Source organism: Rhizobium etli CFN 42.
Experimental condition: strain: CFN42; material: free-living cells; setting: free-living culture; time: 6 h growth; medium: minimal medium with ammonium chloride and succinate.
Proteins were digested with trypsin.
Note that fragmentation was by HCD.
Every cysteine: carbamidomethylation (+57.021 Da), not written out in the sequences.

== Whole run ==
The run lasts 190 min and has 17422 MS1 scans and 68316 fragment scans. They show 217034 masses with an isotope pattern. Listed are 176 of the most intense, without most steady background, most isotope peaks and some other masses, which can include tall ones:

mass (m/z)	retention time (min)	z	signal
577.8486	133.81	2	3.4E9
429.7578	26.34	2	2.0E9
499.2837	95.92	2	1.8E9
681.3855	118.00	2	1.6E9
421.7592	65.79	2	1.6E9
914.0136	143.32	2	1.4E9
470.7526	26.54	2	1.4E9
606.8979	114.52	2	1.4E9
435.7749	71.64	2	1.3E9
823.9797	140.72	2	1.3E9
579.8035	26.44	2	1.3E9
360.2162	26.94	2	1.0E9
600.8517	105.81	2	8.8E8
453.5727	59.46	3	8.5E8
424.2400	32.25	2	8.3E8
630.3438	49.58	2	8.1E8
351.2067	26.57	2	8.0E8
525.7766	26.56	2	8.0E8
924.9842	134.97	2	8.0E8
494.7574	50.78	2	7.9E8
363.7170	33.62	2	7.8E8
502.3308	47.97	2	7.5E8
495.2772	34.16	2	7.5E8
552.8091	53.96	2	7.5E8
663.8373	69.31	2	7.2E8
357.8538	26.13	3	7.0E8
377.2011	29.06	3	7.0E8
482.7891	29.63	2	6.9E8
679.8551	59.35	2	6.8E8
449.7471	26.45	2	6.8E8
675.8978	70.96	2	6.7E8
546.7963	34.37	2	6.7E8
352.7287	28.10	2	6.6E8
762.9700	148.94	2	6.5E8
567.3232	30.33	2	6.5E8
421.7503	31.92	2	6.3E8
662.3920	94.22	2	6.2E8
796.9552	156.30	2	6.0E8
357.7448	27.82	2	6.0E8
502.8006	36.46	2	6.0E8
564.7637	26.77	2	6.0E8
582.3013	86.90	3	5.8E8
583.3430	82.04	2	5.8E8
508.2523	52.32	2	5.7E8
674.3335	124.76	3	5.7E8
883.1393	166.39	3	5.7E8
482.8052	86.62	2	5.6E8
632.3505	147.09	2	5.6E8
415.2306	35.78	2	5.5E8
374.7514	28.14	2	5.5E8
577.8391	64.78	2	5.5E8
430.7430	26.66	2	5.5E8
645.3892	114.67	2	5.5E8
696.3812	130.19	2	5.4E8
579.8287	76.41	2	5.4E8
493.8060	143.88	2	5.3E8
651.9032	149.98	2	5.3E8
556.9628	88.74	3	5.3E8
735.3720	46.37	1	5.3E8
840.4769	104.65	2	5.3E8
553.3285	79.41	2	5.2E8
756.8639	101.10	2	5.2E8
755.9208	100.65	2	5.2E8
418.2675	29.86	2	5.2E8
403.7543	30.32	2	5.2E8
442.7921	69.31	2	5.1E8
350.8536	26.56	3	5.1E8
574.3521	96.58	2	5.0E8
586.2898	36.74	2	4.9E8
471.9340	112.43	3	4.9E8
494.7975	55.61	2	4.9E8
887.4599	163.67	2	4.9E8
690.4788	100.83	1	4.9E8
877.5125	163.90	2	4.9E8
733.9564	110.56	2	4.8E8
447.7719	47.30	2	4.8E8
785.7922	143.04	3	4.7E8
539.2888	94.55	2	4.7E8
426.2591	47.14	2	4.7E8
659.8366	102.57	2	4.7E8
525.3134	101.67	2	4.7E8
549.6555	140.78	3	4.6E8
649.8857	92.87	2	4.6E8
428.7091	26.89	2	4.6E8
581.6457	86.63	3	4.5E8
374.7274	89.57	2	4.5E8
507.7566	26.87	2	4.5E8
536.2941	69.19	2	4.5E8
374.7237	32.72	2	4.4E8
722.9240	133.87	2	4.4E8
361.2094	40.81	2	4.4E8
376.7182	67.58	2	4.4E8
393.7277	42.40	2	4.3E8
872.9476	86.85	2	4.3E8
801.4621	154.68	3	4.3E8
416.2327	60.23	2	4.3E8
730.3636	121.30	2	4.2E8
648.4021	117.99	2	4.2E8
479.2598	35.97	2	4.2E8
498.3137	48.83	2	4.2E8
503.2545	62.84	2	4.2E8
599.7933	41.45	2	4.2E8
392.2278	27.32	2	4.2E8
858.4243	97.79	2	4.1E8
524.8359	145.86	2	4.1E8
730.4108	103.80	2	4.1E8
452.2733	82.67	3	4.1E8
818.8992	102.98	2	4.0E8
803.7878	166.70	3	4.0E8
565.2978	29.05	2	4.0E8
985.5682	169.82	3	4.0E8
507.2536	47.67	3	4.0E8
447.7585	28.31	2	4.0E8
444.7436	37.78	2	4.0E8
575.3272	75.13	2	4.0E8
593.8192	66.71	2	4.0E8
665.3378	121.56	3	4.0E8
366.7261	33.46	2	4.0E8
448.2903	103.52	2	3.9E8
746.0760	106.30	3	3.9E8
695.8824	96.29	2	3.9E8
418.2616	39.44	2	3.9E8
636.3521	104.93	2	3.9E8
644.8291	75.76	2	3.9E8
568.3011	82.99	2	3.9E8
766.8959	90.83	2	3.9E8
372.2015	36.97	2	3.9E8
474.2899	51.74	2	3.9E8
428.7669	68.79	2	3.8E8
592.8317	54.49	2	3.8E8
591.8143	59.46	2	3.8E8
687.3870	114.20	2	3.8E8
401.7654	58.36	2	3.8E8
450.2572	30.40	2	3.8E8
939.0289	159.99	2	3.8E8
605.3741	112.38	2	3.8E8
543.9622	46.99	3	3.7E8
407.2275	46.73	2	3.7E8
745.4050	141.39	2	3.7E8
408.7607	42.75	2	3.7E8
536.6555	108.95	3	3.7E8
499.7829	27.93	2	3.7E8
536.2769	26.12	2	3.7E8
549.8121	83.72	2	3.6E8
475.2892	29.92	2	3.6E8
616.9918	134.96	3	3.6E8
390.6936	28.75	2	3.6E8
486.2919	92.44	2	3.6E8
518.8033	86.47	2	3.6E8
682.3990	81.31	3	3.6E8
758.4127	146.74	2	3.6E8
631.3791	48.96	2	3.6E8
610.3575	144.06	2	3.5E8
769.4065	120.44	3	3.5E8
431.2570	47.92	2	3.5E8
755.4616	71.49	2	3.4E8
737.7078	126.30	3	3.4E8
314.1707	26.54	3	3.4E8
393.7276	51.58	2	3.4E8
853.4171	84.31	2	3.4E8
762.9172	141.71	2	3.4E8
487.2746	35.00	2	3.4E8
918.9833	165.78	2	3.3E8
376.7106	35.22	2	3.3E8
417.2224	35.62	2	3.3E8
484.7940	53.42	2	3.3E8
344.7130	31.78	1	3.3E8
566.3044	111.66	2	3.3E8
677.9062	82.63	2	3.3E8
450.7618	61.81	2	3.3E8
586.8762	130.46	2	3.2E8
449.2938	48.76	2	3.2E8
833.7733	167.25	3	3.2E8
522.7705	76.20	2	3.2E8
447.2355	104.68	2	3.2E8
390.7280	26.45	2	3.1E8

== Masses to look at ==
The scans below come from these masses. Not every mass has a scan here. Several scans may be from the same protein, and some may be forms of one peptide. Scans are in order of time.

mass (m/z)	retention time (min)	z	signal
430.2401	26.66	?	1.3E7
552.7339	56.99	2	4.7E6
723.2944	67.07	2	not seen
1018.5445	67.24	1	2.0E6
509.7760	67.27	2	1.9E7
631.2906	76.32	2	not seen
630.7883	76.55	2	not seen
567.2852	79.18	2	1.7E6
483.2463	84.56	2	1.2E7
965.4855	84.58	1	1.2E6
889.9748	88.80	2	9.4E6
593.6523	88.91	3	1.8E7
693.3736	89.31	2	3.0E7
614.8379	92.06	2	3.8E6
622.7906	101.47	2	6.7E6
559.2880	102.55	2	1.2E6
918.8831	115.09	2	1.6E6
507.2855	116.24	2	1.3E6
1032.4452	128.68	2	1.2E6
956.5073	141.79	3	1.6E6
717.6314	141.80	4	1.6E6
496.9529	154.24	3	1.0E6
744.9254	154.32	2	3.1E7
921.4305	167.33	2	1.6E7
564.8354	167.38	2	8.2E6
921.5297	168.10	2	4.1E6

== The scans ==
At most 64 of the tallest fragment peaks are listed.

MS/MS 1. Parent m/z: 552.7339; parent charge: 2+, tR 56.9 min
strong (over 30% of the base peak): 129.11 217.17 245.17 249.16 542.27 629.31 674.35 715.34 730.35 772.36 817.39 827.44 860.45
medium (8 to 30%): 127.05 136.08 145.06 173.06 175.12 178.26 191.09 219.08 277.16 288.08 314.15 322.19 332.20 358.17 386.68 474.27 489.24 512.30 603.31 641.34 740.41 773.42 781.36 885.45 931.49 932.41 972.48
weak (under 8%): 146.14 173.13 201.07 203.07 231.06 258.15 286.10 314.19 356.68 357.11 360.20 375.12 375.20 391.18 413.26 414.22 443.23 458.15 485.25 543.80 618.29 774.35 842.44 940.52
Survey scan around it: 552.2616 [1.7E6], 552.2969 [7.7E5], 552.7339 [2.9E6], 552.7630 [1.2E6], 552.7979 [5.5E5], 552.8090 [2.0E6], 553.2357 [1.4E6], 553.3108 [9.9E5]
Rank 1: GDDSTSGYFR (0.99)
From: Porin (ropAch1, Q2KAI4)
Marked peaks: {"immonium Y": 136.08, "a2": 145.06, "b2": 173.06, "y1": 175.12, "b3": 288.08, "y2": 322.19, "y6-H2O^2": 356.68, "b4-H2O": 357.11, "b4": 375.12, "b5-H2O": 458.15, "y3": 485.25, "y4": 542.27, "y5": 629.31, "y6": 730.35, "y7": 817.39, "y8": 932.41}

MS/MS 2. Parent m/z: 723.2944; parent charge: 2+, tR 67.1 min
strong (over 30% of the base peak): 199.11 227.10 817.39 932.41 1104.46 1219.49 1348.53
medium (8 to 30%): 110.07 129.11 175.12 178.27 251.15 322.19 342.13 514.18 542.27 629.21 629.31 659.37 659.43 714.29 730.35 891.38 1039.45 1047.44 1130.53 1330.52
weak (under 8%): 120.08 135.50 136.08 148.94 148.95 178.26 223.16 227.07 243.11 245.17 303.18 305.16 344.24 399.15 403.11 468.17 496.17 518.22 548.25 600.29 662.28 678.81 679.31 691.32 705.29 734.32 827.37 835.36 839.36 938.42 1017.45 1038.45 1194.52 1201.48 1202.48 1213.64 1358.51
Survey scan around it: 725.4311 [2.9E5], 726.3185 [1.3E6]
Compared with scan 1, this peptide measures about 341.12 Da heavier. Recurring here: that scan's y1, y2, y4, y5, y6, y7 and y8. Moved by the same mass: scan 1's b2 to 514.18 (b5 here), b3 to 629.21 (b6 here).
Rank 1: PEDGDDSTSGYFR (0.99)
From: Porin (ropAch1, Q2KAI4)
Marked peaks: {"immonium F": 120.08, "immonium Y": 136.08, "y1": 175.12, "a2": 199.11, "b2": 227.10, "y2-NH3": 305.16, "y2": 322.19, "b3": 342.13, "b4": 399.15, "internal-DGDD": 403.11, "b5-H2O": 496.17, "b5": 514.18, "y4": 542.27, "b6": 629.21, "y5": 629.31, "prec-H2O^2": 714.29, "y6": 730.35, "y7": 817.39, "y8": 932.41, "y9": 1047.44, "y10": 1104.46, "y11-H2O": 1201.48, "y11-H2O 13C": 1202.48, "y11": 1219.49, "y12-H2O": 1330.52, "y12": 1348.53}

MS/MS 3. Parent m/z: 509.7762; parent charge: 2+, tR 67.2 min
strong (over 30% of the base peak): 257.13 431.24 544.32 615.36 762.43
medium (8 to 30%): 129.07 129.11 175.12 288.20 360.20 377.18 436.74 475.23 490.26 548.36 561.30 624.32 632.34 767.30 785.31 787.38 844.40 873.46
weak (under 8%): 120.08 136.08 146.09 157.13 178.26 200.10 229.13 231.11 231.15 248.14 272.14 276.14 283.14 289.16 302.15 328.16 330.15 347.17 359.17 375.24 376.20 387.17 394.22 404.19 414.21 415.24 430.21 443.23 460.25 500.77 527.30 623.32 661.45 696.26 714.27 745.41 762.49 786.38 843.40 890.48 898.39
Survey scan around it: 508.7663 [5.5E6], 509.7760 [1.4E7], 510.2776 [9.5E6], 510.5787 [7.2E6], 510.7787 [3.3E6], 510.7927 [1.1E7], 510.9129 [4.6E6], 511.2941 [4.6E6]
Rank 1: GAQFALAANR (0.99)
From: Hypothetical conserved protein (RHE_CH00580, Q2KCN9)
Marked peaks: {"immonium F": 120.08, "b2": 129.07, "y1": 175.12, "internal-AQ": 200.10, "a3": 229.13, "internal-QF-CO": 248.14, "b3": 257.13, "y2-NH3": 272.14, "internal-QF": 276.14, "y2": 289.16, "internal-AQF": 347.17, "y3": 360.20, "a4": 376.20, "b4-NH3": 387.17, "b4": 404.19, "y4-NH3": 414.21, "y4": 431.24, "internal-QFAL": 460.25, "b5": 475.23, "prec-H2O^2": 500.77, "y5-NH3": 527.30, "y5": 544.32, "y6": 615.36, "y7": 762.43, "y8-NH3": 873.46, "y8": 890.48}

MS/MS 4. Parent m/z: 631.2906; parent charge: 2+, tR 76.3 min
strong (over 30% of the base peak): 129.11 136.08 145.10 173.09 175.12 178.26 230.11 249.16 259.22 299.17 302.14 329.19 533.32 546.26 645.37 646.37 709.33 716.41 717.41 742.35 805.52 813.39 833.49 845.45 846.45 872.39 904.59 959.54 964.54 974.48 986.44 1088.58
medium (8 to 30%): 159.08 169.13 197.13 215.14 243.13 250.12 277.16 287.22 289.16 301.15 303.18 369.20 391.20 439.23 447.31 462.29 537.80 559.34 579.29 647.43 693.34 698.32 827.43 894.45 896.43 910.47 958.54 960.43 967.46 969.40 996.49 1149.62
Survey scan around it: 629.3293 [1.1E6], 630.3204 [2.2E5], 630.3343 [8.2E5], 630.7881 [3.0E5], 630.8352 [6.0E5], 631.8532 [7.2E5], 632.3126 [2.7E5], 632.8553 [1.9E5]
Rank 1: SAAAM[Oxidation]AYFDAAR picked at isotope +1 (0.99)
From: Septum site-determining protein MinD (minD, Q2JZU3)
Marked peaks: {"immonium Y": 136.08, "b2": 159.08, "y1": 175.12, "b3": 230.11, "b4": 301.15, "y5": 579.29, "y6": 742.35, "y7": 813.39, "y8-CH4SO": 896.43, "y8": 960.43, "y9-CH4SO": 967.46}

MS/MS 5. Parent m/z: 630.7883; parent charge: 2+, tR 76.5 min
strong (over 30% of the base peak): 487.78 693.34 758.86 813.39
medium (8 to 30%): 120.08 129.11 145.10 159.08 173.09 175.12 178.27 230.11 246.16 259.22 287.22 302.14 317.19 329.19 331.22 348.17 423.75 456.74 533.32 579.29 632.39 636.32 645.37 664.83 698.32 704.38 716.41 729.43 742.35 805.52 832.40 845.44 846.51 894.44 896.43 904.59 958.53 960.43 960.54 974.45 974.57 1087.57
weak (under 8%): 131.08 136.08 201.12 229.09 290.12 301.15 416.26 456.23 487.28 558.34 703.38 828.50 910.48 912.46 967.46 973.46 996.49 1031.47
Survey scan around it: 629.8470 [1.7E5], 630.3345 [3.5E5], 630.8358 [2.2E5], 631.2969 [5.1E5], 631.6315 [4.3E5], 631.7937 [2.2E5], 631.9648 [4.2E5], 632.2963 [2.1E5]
Rank 1: SAAAM[Oxidation]AYFDAAR (0.99)
From: Septum site-determining protein MinD (minD, Q2JZU3)
Marked peaks: {"immonium F": 120.08, "a2": 131.08, "immonium Y": 136.08, "b2": 159.08, "y1": 175.12, "b3": 230.11, "y2": 246.16, "b4": 301.15, "y3": 317.19, "y5": 579.29, "y6": 742.35, "y7": 813.39, "y8-CH4SO": 896.43, "y8": 960.43, "y9-CH4SO": 967.46, "y9": 1031.47}
Likely co-fragmented peptide: TAELEASAAQLR (2+), giving b2 173.09, b3 302.14, y3 416.26, y5 558.34, y6 645.37, y7 716.41, y9 958.53, y10 1087.57

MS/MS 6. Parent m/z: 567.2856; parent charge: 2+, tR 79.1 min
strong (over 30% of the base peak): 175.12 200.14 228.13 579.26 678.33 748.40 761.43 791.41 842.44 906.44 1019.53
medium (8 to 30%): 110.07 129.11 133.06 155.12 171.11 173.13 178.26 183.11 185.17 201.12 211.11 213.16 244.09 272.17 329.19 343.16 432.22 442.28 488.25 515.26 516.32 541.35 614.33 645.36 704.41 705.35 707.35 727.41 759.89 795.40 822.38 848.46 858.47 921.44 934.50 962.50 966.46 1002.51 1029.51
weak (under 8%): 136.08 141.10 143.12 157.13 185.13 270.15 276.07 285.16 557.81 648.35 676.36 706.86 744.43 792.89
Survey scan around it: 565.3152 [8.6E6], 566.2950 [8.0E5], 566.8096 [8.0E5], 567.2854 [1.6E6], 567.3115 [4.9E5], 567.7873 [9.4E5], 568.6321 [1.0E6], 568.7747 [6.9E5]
Rank 1: NLDLVM[Oxidation]GAER (0.99)
From: Septum site-determining protein MinD (minD, Q2JZU3)
Marked peaks: {"y1": 175.12, "internal-LV-CO": 185.17, "a2": 200.14, "b2-NH3": 211.11, "internal-LV": 213.16, "b2": 228.13, "b3": 343.16, "y4": 432.22, "y5-CH4SO": 515.26, "y5": 579.26, "y6-CH4SO": 614.33, "y6": 678.33, "y7-CH4SO": 727.41, "y7": 791.41, "y8-CH4SO": 842.44, "y8": 906.44, "y9": 1019.53}
Likely co-fragmented peptide: LGNSGYVLGPR (2+), giving b2 171.11, y2 272.17, b3 285.16, y3 329.19, y4 442.28, y5 541.35, y6 704.41, y7 761.43, y8 848.46, y9 962.50

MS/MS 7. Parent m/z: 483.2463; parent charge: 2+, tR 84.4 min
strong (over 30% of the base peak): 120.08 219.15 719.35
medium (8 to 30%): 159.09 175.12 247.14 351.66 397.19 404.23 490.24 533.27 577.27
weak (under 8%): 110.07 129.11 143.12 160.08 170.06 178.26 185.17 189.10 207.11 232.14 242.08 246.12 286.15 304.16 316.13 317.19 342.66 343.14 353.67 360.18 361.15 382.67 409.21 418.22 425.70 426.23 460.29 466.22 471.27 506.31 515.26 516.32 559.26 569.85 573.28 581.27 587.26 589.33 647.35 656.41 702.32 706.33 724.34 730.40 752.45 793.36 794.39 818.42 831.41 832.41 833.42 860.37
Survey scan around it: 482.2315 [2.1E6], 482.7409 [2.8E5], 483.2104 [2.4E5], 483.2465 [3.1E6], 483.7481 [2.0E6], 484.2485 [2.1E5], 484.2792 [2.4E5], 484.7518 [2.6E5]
Rank 1: FVWESAAR (0.99)
From: Hypothetical conserved protein (RHE_CH00580, Q2KCN9)
Marked peaks: {"immonium F": 120.08, "immonium W": 159.09, "y1": 175.12, "a2": 219.15, "b2": 247.14, "internal-VW": 286.15, "internal-WE": 316.13, "y3": 317.19, "y6-NH3^2": 351.66, "y6^2": 360.18, "y4": 404.23, "y5-H2O": 515.26, "y5": 533.27, "b6-H2O": 702.32, "y6": 719.35, "y7": 818.42}

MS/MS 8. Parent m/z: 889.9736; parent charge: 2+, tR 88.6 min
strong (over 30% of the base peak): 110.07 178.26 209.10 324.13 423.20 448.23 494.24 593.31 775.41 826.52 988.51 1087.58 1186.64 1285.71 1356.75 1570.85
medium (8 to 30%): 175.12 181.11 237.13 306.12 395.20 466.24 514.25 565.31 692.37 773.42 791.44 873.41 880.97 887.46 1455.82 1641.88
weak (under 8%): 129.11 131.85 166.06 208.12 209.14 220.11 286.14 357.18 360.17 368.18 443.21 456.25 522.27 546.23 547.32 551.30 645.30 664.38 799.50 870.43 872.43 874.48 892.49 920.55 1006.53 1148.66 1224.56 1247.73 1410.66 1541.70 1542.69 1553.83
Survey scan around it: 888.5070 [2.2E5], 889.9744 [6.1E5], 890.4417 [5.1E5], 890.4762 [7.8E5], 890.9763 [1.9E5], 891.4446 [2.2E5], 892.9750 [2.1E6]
Rank 1: HADVAVVVTNPEVSSVR (0.99)
From: Septum site-determining protein MinD (minD, Q2JZU3)
Marked peaks: {"immonium H": 110.07, "y1": 175.12, "a2": 181.11, "b2": 209.10, "internal-ADV": 286.14, "b3-H2O": 306.12, "b3": 324.13, "internal-ADVA": 357.18, "a4": 395.20, "b4": 423.20, "a5": 466.24, "b5": 494.24, "y5": 547.32, "a6": 565.31, "b6": 593.31, "a7": 664.38, "b7": 692.37, "y7": 773.42, "b8": 791.44, "y8-NH3": 870.43, "b9-H2O": 874.48, "prec-H2O^2": 880.97, "y8": 887.46, "b9": 892.49, "y9": 988.51, "b10": 1006.53, "y10": 1087.58, "y11": 1186.64, "y12": 1285.71, "y13": 1356.75, "y14": 1455.82, "y15-NH3": 1553.83, "y15": 1570.85, "y16": 1641.88}

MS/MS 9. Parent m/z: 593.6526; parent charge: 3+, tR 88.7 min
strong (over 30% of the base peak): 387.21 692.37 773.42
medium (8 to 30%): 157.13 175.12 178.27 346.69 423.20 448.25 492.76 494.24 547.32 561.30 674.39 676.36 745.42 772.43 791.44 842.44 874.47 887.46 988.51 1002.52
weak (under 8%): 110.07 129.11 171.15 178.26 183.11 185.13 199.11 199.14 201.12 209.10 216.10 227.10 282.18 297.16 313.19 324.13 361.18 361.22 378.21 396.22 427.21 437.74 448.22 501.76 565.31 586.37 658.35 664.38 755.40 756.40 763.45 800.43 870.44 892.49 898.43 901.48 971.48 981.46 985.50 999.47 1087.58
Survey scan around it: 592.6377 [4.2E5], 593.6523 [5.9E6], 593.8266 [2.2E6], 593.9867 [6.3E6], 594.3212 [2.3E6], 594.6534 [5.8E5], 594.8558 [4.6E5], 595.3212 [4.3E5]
Same neutral mass as scan 8, at another charge and at about the same time. Recurring here: that scan's b8, b9, y1, y5, y7, y8, y9 and y10.
Rank 1: HADVAVVVTNPEVSSVR (0.99)
From: Septum site-determining protein MinD (minD, Q2JZU3)
Marked peaks: {"immonium H": 110.07, "internal-VV-CO": 171.15, "y1": 175.12, "internal-VT-H2O": 183.11, "internal-PE-CO": 199.11, "internal-VV": 199.14, "internal-VT": 201.12, "b2": 209.10, "internal-TN": 216.10, "internal-PE": 227.10, "b6^2": 297.16, "b3": 324.13, "b7^2": 346.69, "y3": 361.22, "y7-H2O^2": 378.21, "y7^2": 387.21, "b8^2": 396.22, "b4": 423.20, "b9-H2O^2": 437.74, "y4": 448.25, "b5": 494.24, "y5": 547.32, "y6-H2O": 658.35, "a7": 664.38, "y6": 676.36, "b7": 692.37, "y7-H2O": 755.40, "a8": 763.45, "y7": 773.42, "b8": 791.44, "y8-NH3": 870.44, "y8": 887.46, "b9": 892.49, "y9-NH3": 971.48, "y9": 988.51, "y10": 1087.58}

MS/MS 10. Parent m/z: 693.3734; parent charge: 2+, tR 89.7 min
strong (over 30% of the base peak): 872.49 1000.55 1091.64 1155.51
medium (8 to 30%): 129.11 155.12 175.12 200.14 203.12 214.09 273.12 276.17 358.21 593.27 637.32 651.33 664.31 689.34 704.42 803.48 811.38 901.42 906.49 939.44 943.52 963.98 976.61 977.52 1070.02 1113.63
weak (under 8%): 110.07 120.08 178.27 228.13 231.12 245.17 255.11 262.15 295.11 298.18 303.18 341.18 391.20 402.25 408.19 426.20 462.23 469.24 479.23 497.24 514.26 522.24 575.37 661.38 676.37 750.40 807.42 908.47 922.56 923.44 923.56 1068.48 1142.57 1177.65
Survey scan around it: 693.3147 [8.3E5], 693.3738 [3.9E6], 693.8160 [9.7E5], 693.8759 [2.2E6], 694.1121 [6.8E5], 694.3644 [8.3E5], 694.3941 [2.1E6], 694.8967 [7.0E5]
Rank 1: ASNIGAPVTLAESR (0.99)
From: Septum site-determining protein MinD (minD, Q2JZU3)
Marked peaks: {"y1": 175.12, "internal-NI-CO": 200.14, "internal-NI": 228.13, "b3-H2O": 255.11, "y2": 262.15, "b3": 273.12, "internal-PVT": 298.18, "y3": 391.20, "b5-NH3": 426.20, "y4": 462.23, "b6-NH3": 497.24, "b6": 514.26, "y6": 676.37, "y8": 872.49, "y9": 943.52, "y10": 1000.55, "y11": 1113.63}

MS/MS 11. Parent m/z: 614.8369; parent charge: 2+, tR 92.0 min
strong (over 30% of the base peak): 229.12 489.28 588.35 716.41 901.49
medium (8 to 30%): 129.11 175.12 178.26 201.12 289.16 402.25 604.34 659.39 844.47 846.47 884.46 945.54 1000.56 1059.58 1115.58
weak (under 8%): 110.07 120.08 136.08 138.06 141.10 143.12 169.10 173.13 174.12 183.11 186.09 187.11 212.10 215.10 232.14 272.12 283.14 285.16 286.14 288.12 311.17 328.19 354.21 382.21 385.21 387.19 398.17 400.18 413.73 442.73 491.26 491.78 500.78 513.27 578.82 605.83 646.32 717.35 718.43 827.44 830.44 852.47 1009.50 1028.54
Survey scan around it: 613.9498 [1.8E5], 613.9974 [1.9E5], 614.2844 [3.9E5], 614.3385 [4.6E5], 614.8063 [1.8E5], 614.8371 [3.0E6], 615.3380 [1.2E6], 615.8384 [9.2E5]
Rank 1: LDVGQGAVSIGGR (0.99)
From: Hypothetical conserved protein (RHE_CH01924, Q2K8X6)
Marked peaks: {"y1": 175.12, "internal-GQ": 186.09, "internal-VS": 187.11, "a2": 201.12, "internal-DV": 215.10, "b2": 229.12, "y2": 232.14, "internal-DVG": 272.12, "internal-VGQ": 285.16, "y3": 289.16, "b3": 328.19, "b4": 385.21, "internal-DVGQ": 400.18, "y4": 402.25, "y9-H2O^2": 413.73, "y10-NH3^2": 442.73, "y5": 489.28, "y11-H2O^2": 491.78, "y11^2": 500.78, "b5": 513.27, "y6": 588.35, "prec-H2O^2": 605.83, "y7": 659.39, "y8": 716.41, "y9": 844.47, "y10-NH3": 884.46, "y10": 901.49, "y11": 1000.56, "y12": 1115.58}
Likely co-fragmented peptide: APNVEILSTAGR (2+), giving b2 169.10, b3 283.14, b4 382.21, y5 491.26, y6 604.34, y8 846.47, y9 945.54, y10 1059.58

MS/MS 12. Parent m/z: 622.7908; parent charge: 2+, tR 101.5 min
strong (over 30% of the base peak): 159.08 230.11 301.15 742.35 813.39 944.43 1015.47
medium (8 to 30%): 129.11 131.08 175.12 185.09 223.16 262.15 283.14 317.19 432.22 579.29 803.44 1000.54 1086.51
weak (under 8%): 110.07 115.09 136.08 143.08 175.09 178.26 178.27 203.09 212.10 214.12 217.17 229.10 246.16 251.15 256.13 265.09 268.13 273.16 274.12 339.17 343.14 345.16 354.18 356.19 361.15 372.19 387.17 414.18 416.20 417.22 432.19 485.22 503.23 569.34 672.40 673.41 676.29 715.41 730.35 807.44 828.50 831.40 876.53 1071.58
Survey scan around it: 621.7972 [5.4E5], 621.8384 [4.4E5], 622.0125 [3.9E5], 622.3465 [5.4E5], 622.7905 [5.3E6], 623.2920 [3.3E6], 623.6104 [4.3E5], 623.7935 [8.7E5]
Compared with scan 5, this peptide measures about 16.00 Da lighter. Recurring here: that scan's b3, b4, y1, y2, y3, y5, y6 and y7. Moved by the same mass: that scan's y8 to 944.43, y9 to 1015.47.
Rank 1: SAAAMAYFDAAR (0.99)
From: Septum site-determining protein MinD (minD, Q2JZU3)
Marked peaks: {"internal-AA-CO": 115.09, "a2": 131.08, "immonium Y": 136.08, "internal-AA": 143.08, "b2": 159.08, "internal-AM-CO": 175.09, "y1": 175.12, "internal-AM": 203.09, "b3-H2O": 212.10, "internal-AAA": 214.12, "b3": 230.11, "y2": 246.16, "a4": 273.16, "internal-AAM": 274.12, "b4-H2O": 283.14, "b4": 301.15, "y3": 317.19, "internal-AAAM": 345.16, "b5-H2O": 414.18, "b5": 432.19, "y4": 432.22, "b6-H2O": 485.22, "b6": 503.23, "y5": 579.29, "y6": 742.35, "y7": 813.39, "y8": 944.43, "y9": 1015.47, "y10": 1086.51}

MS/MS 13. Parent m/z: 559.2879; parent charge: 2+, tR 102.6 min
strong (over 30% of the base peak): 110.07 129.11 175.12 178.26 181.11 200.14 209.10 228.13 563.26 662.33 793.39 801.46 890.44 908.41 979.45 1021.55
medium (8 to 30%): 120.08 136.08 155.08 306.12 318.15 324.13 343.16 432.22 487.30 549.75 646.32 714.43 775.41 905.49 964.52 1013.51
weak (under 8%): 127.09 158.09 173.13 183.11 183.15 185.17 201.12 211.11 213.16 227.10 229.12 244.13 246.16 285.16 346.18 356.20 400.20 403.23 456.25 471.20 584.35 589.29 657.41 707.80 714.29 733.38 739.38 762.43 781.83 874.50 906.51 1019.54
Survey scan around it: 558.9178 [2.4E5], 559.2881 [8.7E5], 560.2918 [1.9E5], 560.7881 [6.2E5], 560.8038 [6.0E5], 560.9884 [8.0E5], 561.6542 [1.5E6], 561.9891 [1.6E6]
Against scan 6, the neutral mass is about 16.00 Da lighter. Shared peaks include that scan's b2, b3, y1 and y4. Moved by the same mass: that scan's y5 to 563.26, y6 to 662.33, y7 to 775.41, y8 to 890.44.
Rank 1: NLDLVMGAER (0.99)
From: Septum site-determining protein MinD (minD, Q2JZU3)
Marked peaks: {"y1-NH3": 158.09, "y1": 175.12, "a2": 200.14, "b2-NH3": 211.11, "b2": 228.13, "b3": 343.16, "y4": 432.22, "b4": 456.25, "y5": 563.26, "y6": 662.33, "y7": 775.41, "y8": 890.44}

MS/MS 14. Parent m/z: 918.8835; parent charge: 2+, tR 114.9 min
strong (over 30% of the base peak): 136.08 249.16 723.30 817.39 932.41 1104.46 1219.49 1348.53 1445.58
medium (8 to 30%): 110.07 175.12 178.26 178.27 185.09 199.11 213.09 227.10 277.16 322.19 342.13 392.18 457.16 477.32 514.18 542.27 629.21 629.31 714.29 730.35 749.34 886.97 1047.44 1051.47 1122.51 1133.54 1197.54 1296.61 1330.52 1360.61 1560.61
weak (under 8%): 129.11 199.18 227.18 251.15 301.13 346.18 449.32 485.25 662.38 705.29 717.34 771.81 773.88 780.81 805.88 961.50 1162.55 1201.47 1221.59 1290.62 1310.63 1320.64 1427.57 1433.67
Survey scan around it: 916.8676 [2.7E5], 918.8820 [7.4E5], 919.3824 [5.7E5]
Compared with scan 2, the neutral mass is about 391.18 Da heavier. Shared peaks include that scan's y5, y6, y7, y8, y9, y10, y11 and y12.
Rank 1: YLDPEDGDDSTSGYFR (0.99)
From: Porin (ropAch1, Q2KAI4)
Marked peaks: {"immonium Y": 136.08, "y1": 175.12, "internal-DP-CO": 185.09, "internal-PE-CO": 199.11, "internal-DP": 213.09, "internal-PE": 227.10, "a2": 249.16, "b2": 277.16, "y2": 322.19, "internal-DPE": 342.13, "b3": 392.18, "internal-DPED": 457.16, "y3": 485.25, "internal-PEDGD": 514.18, "y4": 542.27, "internal-PEDGDD": 629.21, "y5": 629.31, "y13-H2O^2": 714.29, "y13^2": 723.30, "y6": 730.35, "y14-H2O^2": 771.81, "y14^2": 780.81, "y7": 817.39, "y8": 932.41, "y9": 1047.44, "y10": 1104.46, "y11-H2O": 1201.47, "y11": 1219.49, "y12-H2O": 1330.52, "y12": 1348.53, "y13-H2O": 1427.57, "y13": 1445.58, "y14": 1560.61}

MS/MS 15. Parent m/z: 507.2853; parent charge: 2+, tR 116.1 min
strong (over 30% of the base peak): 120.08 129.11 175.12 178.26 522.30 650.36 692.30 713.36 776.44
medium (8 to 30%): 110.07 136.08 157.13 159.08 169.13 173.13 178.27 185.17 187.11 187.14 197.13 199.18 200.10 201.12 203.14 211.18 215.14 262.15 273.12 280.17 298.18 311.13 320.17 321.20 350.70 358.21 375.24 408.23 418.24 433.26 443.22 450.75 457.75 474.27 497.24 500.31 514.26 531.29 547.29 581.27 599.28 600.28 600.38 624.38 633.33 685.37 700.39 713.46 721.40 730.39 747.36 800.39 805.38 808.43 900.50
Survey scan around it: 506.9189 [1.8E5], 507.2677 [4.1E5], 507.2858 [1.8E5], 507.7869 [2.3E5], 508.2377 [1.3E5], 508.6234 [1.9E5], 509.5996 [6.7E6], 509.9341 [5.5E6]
Relative to scan 10, the neutral mass is about 372.18 Da lighter. The peaks in common include scan 10's b3 and b6. Shifted by that mass: scan 10's y8 to 500.31 (y5 here).
Rank 1: ASNIGAPVTLA (0.65); alternatively anything else (0.35)
From: Septum site-determining protein MinD (minD, Q2JZU3), if the peptide is right
Marked peaks: {"b2": 159.08, "y2": 203.14, "b3": 273.12, "b5": 443.22, "b6-NH3": 497.24, "y5": 500.31, "b6": 514.26}

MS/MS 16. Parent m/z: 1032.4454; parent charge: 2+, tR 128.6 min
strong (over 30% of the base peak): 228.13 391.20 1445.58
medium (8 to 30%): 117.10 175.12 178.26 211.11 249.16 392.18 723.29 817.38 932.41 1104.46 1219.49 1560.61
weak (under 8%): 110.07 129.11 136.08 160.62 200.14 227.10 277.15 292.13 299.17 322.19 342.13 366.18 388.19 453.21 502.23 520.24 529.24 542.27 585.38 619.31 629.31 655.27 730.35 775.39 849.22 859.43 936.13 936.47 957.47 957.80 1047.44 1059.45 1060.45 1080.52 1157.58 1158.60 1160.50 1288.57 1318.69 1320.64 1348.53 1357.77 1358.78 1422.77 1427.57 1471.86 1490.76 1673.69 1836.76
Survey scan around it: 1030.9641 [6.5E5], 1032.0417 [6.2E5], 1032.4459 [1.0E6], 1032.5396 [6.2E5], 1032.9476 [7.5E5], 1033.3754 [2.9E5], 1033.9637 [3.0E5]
Compared with scan 14, this peptide measures about 227.12 Da heavier. Shared peaks include that scan's y8, y9, y10, y11, y12, y13, y13^2 and y14. Moved by the same mass: scan 14's b3 to 619.31 (b5 here).
Rank 1: VQYLDPEDGDDSTSGYFR (0.99)
From: Porin (ropAch1, Q2KAI4)
Marked peaks: {"immonium Y": 136.08, "y1": 175.12, "a2": 200.14, "b2-NH3": 211.11, "internal-PE": 227.10, "b2": 228.13, "internal-YL-CO": 249.16, "internal-YL": 277.15, "internal-QY": 292.13, "y2": 322.19, "internal-DPE": 342.13, "b3": 391.20, "internal-YLD": 392.18, "internal-QYLD": 520.24, "y4": 542.27, "b5": 619.31, "y5": 629.31, "y13^2": 723.29, "y6": 730.35, "y7": 817.38, "y8": 932.41, "y9": 1047.44, "y10": 1104.46, "y11": 1219.49, "y12": 1348.53, "y13-H2O": 1427.57, "y13": 1445.58, "y14": 1560.61, "y15": 1673.69, "y16": 1836.76}

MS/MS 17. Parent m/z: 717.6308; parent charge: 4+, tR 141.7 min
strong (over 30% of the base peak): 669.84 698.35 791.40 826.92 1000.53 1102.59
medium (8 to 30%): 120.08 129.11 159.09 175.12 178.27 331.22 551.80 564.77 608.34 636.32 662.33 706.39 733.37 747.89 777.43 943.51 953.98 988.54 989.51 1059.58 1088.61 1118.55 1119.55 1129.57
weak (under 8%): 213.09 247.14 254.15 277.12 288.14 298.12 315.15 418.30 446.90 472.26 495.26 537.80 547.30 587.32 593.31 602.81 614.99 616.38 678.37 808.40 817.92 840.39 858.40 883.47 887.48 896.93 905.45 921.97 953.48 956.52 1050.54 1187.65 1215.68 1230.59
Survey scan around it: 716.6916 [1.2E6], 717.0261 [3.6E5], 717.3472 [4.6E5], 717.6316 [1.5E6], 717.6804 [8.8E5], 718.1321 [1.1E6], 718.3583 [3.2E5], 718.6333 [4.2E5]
Rank 1: VVGAHEIAPDLLASVGPLGAAAPGEEDRR (0.99)
From: Hypothetical conserved protein (RHE_CH01924, Q2K8X6)
Marked peaks: {"y1": 175.12, "internal-PD": 213.09, "internal-VGP": 254.15, "y2": 331.22, "y13^3": 446.90, "b10^2": 495.26, "b11^2": 551.80, "y11^2": 564.77, "b6": 593.31, "b12^2": 608.34, "y13^2": 669.84, "b14-H2O^2": 678.37, "y14^2": 698.35, "b7": 706.39, "y15^2": 747.89, "b8": 777.43, "y16^2": 791.40, "y17-H2O^2": 817.92, "y17^2": 826.92, "y7-H2O": 840.39, "y7": 858.40, "y18^2": 883.47, "b10": 989.51, "b11": 1102.59, "b12": 1215.68}
Likely co-fragmented peptide: ASFEGPLADLCVR (2+), giving y4 547.30, y5 662.33, y6 733.37, y8 943.51, y9 1000.53, y10 1129.57

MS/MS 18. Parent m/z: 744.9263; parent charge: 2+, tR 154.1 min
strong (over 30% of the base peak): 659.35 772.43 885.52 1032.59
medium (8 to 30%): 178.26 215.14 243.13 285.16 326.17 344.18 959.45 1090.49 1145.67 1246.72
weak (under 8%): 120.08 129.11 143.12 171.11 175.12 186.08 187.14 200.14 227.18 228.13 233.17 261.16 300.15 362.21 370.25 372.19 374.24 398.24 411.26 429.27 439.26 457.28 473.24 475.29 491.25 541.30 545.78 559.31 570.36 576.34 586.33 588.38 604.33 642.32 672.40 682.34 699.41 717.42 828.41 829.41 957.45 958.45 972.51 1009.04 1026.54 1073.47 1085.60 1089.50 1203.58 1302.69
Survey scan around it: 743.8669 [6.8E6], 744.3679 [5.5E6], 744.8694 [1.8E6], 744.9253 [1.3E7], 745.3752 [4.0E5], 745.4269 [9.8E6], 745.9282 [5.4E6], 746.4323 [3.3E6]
Rank 1: LETLFLLPASQTR (0.99)
From: Septum site-determining protein MinD (minD, Q2JZU3)
Marked peaks: {"immonium F": 120.08, "y1": 175.12, "a2": 215.14, "internal-LL": 227.18, "internal-LF-CO": 233.17, "b2": 243.13, "internal-LF": 261.16, "b3-H2O": 326.17, "b3": 344.18, "internal-TLF": 362.21, "internal-LFL": 374.24, "b4-H2O": 439.26, "internal-TLFL": 475.29, "internal-ETLF": 491.25, "a5": 576.34, "b5-H2O": 586.33, "b5": 604.33, "y6-NH3": 642.32, "y6": 659.35, "b6-H2O": 699.41, "b6": 717.42, "y7": 772.43, "y8": 885.52, "y9": 1032.59, "y10": 1145.67, "y11": 1246.72}

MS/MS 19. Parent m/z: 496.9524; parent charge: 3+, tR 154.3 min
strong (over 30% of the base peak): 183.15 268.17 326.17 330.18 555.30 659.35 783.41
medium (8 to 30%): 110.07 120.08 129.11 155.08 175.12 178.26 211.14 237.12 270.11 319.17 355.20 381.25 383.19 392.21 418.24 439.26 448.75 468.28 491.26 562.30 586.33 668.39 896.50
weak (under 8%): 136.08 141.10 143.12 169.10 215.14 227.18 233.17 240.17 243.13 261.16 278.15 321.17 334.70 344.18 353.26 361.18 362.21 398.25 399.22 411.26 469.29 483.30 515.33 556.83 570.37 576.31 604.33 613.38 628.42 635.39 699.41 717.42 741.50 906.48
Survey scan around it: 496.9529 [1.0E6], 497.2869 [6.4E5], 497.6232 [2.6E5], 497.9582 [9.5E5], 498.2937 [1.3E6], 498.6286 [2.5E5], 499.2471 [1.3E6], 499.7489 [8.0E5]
Same neutral mass as scan 18, at another charge and at about the same time. Recurring here: that scan's b2, b3, b5, b6, y1 and y6.
Rank 1: LETLFLLPASQTR (0.99)
From: Septum site-determining protein MinD (minD, Q2JZU3)
Marked peaks: {"immonium F": 120.08, "y1": 175.12, "a2": 215.14, "b2": 243.13, "y6-H2O^2": 321.17, "b3-H2O": 326.17, "y6^2": 330.18, "b3": 344.18, "internal-TLF": 362.21, "b4-H2O": 439.26, "y4": 491.26, "y5": 562.30, "b5-H2O": 586.33, "b5": 604.33, "y6": 659.35, "b6-H2O": 699.41, "b6": 717.42}

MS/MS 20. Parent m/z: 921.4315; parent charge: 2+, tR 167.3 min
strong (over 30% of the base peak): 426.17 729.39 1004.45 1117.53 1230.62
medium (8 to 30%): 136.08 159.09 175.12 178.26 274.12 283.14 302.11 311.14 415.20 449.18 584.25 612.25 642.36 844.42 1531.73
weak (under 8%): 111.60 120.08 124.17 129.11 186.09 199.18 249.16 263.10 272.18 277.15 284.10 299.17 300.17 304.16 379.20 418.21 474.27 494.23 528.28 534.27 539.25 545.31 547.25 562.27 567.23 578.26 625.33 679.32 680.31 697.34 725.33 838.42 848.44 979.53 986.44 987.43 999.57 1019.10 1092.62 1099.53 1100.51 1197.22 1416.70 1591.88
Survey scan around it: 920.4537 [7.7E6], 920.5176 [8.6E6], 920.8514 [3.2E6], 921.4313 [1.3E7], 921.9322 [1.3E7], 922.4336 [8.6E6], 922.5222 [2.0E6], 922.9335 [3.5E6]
Rank 1: YFDWIICDSPAGIER (0.99)
From: Septum site-determining protein MinD (minD, Q2JZU3)
Marked peaks: {"immonium F": 120.08, "immonium Y": 136.08, "immonium W": 159.09, "y1": 175.12, "internal-FD": 263.10, "internal-WI-CO": 272.18, "internal-DW-CO": 274.12, "a2": 283.14, "internal-WI": 300.17, "internal-DW": 302.11, "y2": 304.16, "b2": 311.14, "internal-DWI": 415.20, "b3": 426.17, "internal-FDW": 449.18, "y4": 474.27, "y5-NH3": 528.28, "y5": 545.31, "internal-FDWI": 562.27, "a4": 584.25, "b4": 612.25, "y6-NH3": 625.33, "y6": 642.36, "a5": 697.34, "b5": 725.33, "y7": 729.39, "b6": 838.42, "y8": 844.42, "y9-H2O": 986.44, "y9-NH3": 987.43, "y9": 1004.45, "y10-H2O": 1099.53, "y10-NH3": 1100.51, "y10": 1117.53, "y11": 1230.62, "y12": 1416.70, "y13": 1531.73}

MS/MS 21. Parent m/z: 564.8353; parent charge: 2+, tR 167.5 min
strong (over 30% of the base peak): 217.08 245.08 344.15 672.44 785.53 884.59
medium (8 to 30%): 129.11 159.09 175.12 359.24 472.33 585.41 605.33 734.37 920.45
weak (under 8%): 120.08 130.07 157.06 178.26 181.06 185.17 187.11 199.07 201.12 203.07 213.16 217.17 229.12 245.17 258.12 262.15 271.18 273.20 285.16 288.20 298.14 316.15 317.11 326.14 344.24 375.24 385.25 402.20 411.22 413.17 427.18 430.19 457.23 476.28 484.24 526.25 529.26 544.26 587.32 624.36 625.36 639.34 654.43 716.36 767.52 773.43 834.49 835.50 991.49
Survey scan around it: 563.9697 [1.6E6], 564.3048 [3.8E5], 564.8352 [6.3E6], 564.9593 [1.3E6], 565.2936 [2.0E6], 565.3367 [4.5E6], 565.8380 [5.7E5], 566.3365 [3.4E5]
Rank 1: DEVLSLLALR (0.99)
From: Hypothetical conserved protein (RHE_CH00580, Q2KCN9)
Marked peaks: {"y1": 175.12, "internal-VL-CO": 185.17, "internal-LS": 201.12, "internal-VL": 213.16, "a2": 217.08, "internal-EV": 229.12, "b2": 245.08, "y2-NH3": 271.18, "y2": 288.20, "a3": 316.15, "b3-H2O": 326.14, "b3": 344.15, "y3": 359.24, "internal-SLLA": 385.25, "b4": 457.23, "y4": 472.33, "b5-H2O": 526.25, "b5": 544.26, "y5": 585.41, "b6-H2O": 639.34, "y6-H2O": 654.43, "y6": 672.44, "y7-H2O": 767.52, "y7": 785.53, "y8": 884.59}

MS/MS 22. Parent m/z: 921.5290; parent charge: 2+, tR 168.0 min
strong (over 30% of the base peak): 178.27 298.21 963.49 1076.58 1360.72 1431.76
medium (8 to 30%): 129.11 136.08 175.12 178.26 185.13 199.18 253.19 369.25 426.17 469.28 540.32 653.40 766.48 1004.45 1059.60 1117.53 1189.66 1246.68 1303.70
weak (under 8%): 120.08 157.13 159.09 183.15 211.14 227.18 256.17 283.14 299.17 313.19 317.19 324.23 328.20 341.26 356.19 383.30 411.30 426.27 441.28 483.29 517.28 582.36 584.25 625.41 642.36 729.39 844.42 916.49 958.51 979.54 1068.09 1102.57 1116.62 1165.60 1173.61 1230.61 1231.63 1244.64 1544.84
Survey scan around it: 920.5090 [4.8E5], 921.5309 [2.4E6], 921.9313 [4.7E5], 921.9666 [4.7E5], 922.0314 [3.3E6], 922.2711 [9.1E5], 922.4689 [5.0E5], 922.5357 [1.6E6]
Rank 1: LAIIAGGGLLPSYVAEAAR (0.99)
From: Hypothetical conserved protein (RHE_CH01924, Q2K8X6)
Marked peaks: {"immonium Y": 136.08, "a2": 157.13, "y1": 175.12, "internal-LP-CO": 183.15, "b2": 185.13, "internal-II-CO": 199.18, "internal-LP": 211.14, "internal-II": 227.18, "b3": 298.21, "internal-IAGG": 299.17, "y3": 317.19, "internal-LLP": 324.23, "internal-AIIA": 369.25, "a4": 383.30, "b4": 411.30, "y5": 517.28, "a8": 625.41, "b8": 653.40, "b9": 766.48, "y9": 963.49, "y10": 1076.58, "y11": 1189.66, "y12": 1246.68, "y13": 1303.70, "y14": 1360.72, "y15": 1431.76, "y16": 1544.84}

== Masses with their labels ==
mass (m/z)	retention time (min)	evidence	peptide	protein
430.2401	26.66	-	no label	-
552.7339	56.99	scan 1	GDDSTSGYFR	ropAch1
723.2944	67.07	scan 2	PEDGDDSTSGYFR	ropAch1
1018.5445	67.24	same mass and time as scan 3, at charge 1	GAQFALAANR	Hypothetical conserved protein (Q2KCN9)
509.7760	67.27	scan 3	GAQFALAANR	Hypothetical conserved protein (Q2KCN9)
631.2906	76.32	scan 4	SAAAM[Oxidation]AYFDAAR picked at isotope +1	minD
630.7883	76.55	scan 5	SAAAM[Oxidation]AYFDAAR	minD
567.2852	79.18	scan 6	NLDLVM[Oxidation]GAER	minD
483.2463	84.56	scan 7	FVWESAAR	Hypothetical conserved protein (Q2KCN9)
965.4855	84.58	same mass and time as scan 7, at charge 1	FVWESAAR	Hypothetical conserved protein (Q2KCN9)
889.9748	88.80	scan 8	HADVAVVVTNPEVSSVR	minD
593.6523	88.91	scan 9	HADVAVVVTNPEVSSVR	minD
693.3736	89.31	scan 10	ASNIGAPVTLAESR	minD
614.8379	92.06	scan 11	LDVGQGAVSIGGR	Hypothetical conserved protein (Q2K8X6)
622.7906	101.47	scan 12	SAAAMAYFDAAR	minD
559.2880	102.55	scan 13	NLDLVMGAER	minD
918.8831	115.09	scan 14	YLDPEDGDDSTSGYFR	ropAch1
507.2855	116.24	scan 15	ASNIGAPVTLA (uncertain)	minD, if the peptide is right
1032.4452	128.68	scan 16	VQYLDPEDGDDSTSGYFR	ropAch1
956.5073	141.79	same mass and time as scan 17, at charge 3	VVGAHEIAPDLLASVGPLGAAAPGEEDRR	Hypothetical conserved protein (Q2K8X6)
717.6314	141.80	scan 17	VVGAHEIAPDLLASVGPLGAAAPGEEDRR	Hypothetical conserved protein (Q2K8X6)
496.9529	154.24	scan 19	LETLFLLPASQTR	minD
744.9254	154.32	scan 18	LETLFLLPASQTR	minD
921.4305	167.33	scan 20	YFDWIICDSPAGIER	minD
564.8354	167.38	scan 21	DEVLSLLALR	Hypothetical conserved protein (Q2KCN9)
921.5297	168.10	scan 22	LAIIAGGGLLPSYVAEAAR	Hypothetical conserved protein (Q2K8X6)

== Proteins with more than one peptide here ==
- Scans 1, 2, 14 and 16: 4 peptides of Porin (ropAch1, Q2KAI4). These scans cover residues 318-335 of its 340 residues.
- Scans 3, 7 and 21: 3 peptides of Hypothetical conserved protein (RHE_CH00580, Q2KCN9). These scans cover residues 37-54 and 85-94 of its 143 residues.
- Scans 4, 5, 6, 8, 9, 10, 12, 13, 18, 19 and 20: 6 peptides of Septum site-determining protein MinD (minD, Q2JZU3). These scans cover residues 45-54, 80-92, 112-126, 134-150 and 218-243 of its 271 residues. Scan 15 may belong here too.
- Scans 11, 17 and 22: 3 peptides of Hypothetical conserved protein (RHE_CH01924, Q2K8X6). These scans cover residues 12-30, 132-160 and 175-187 of its 293 residues.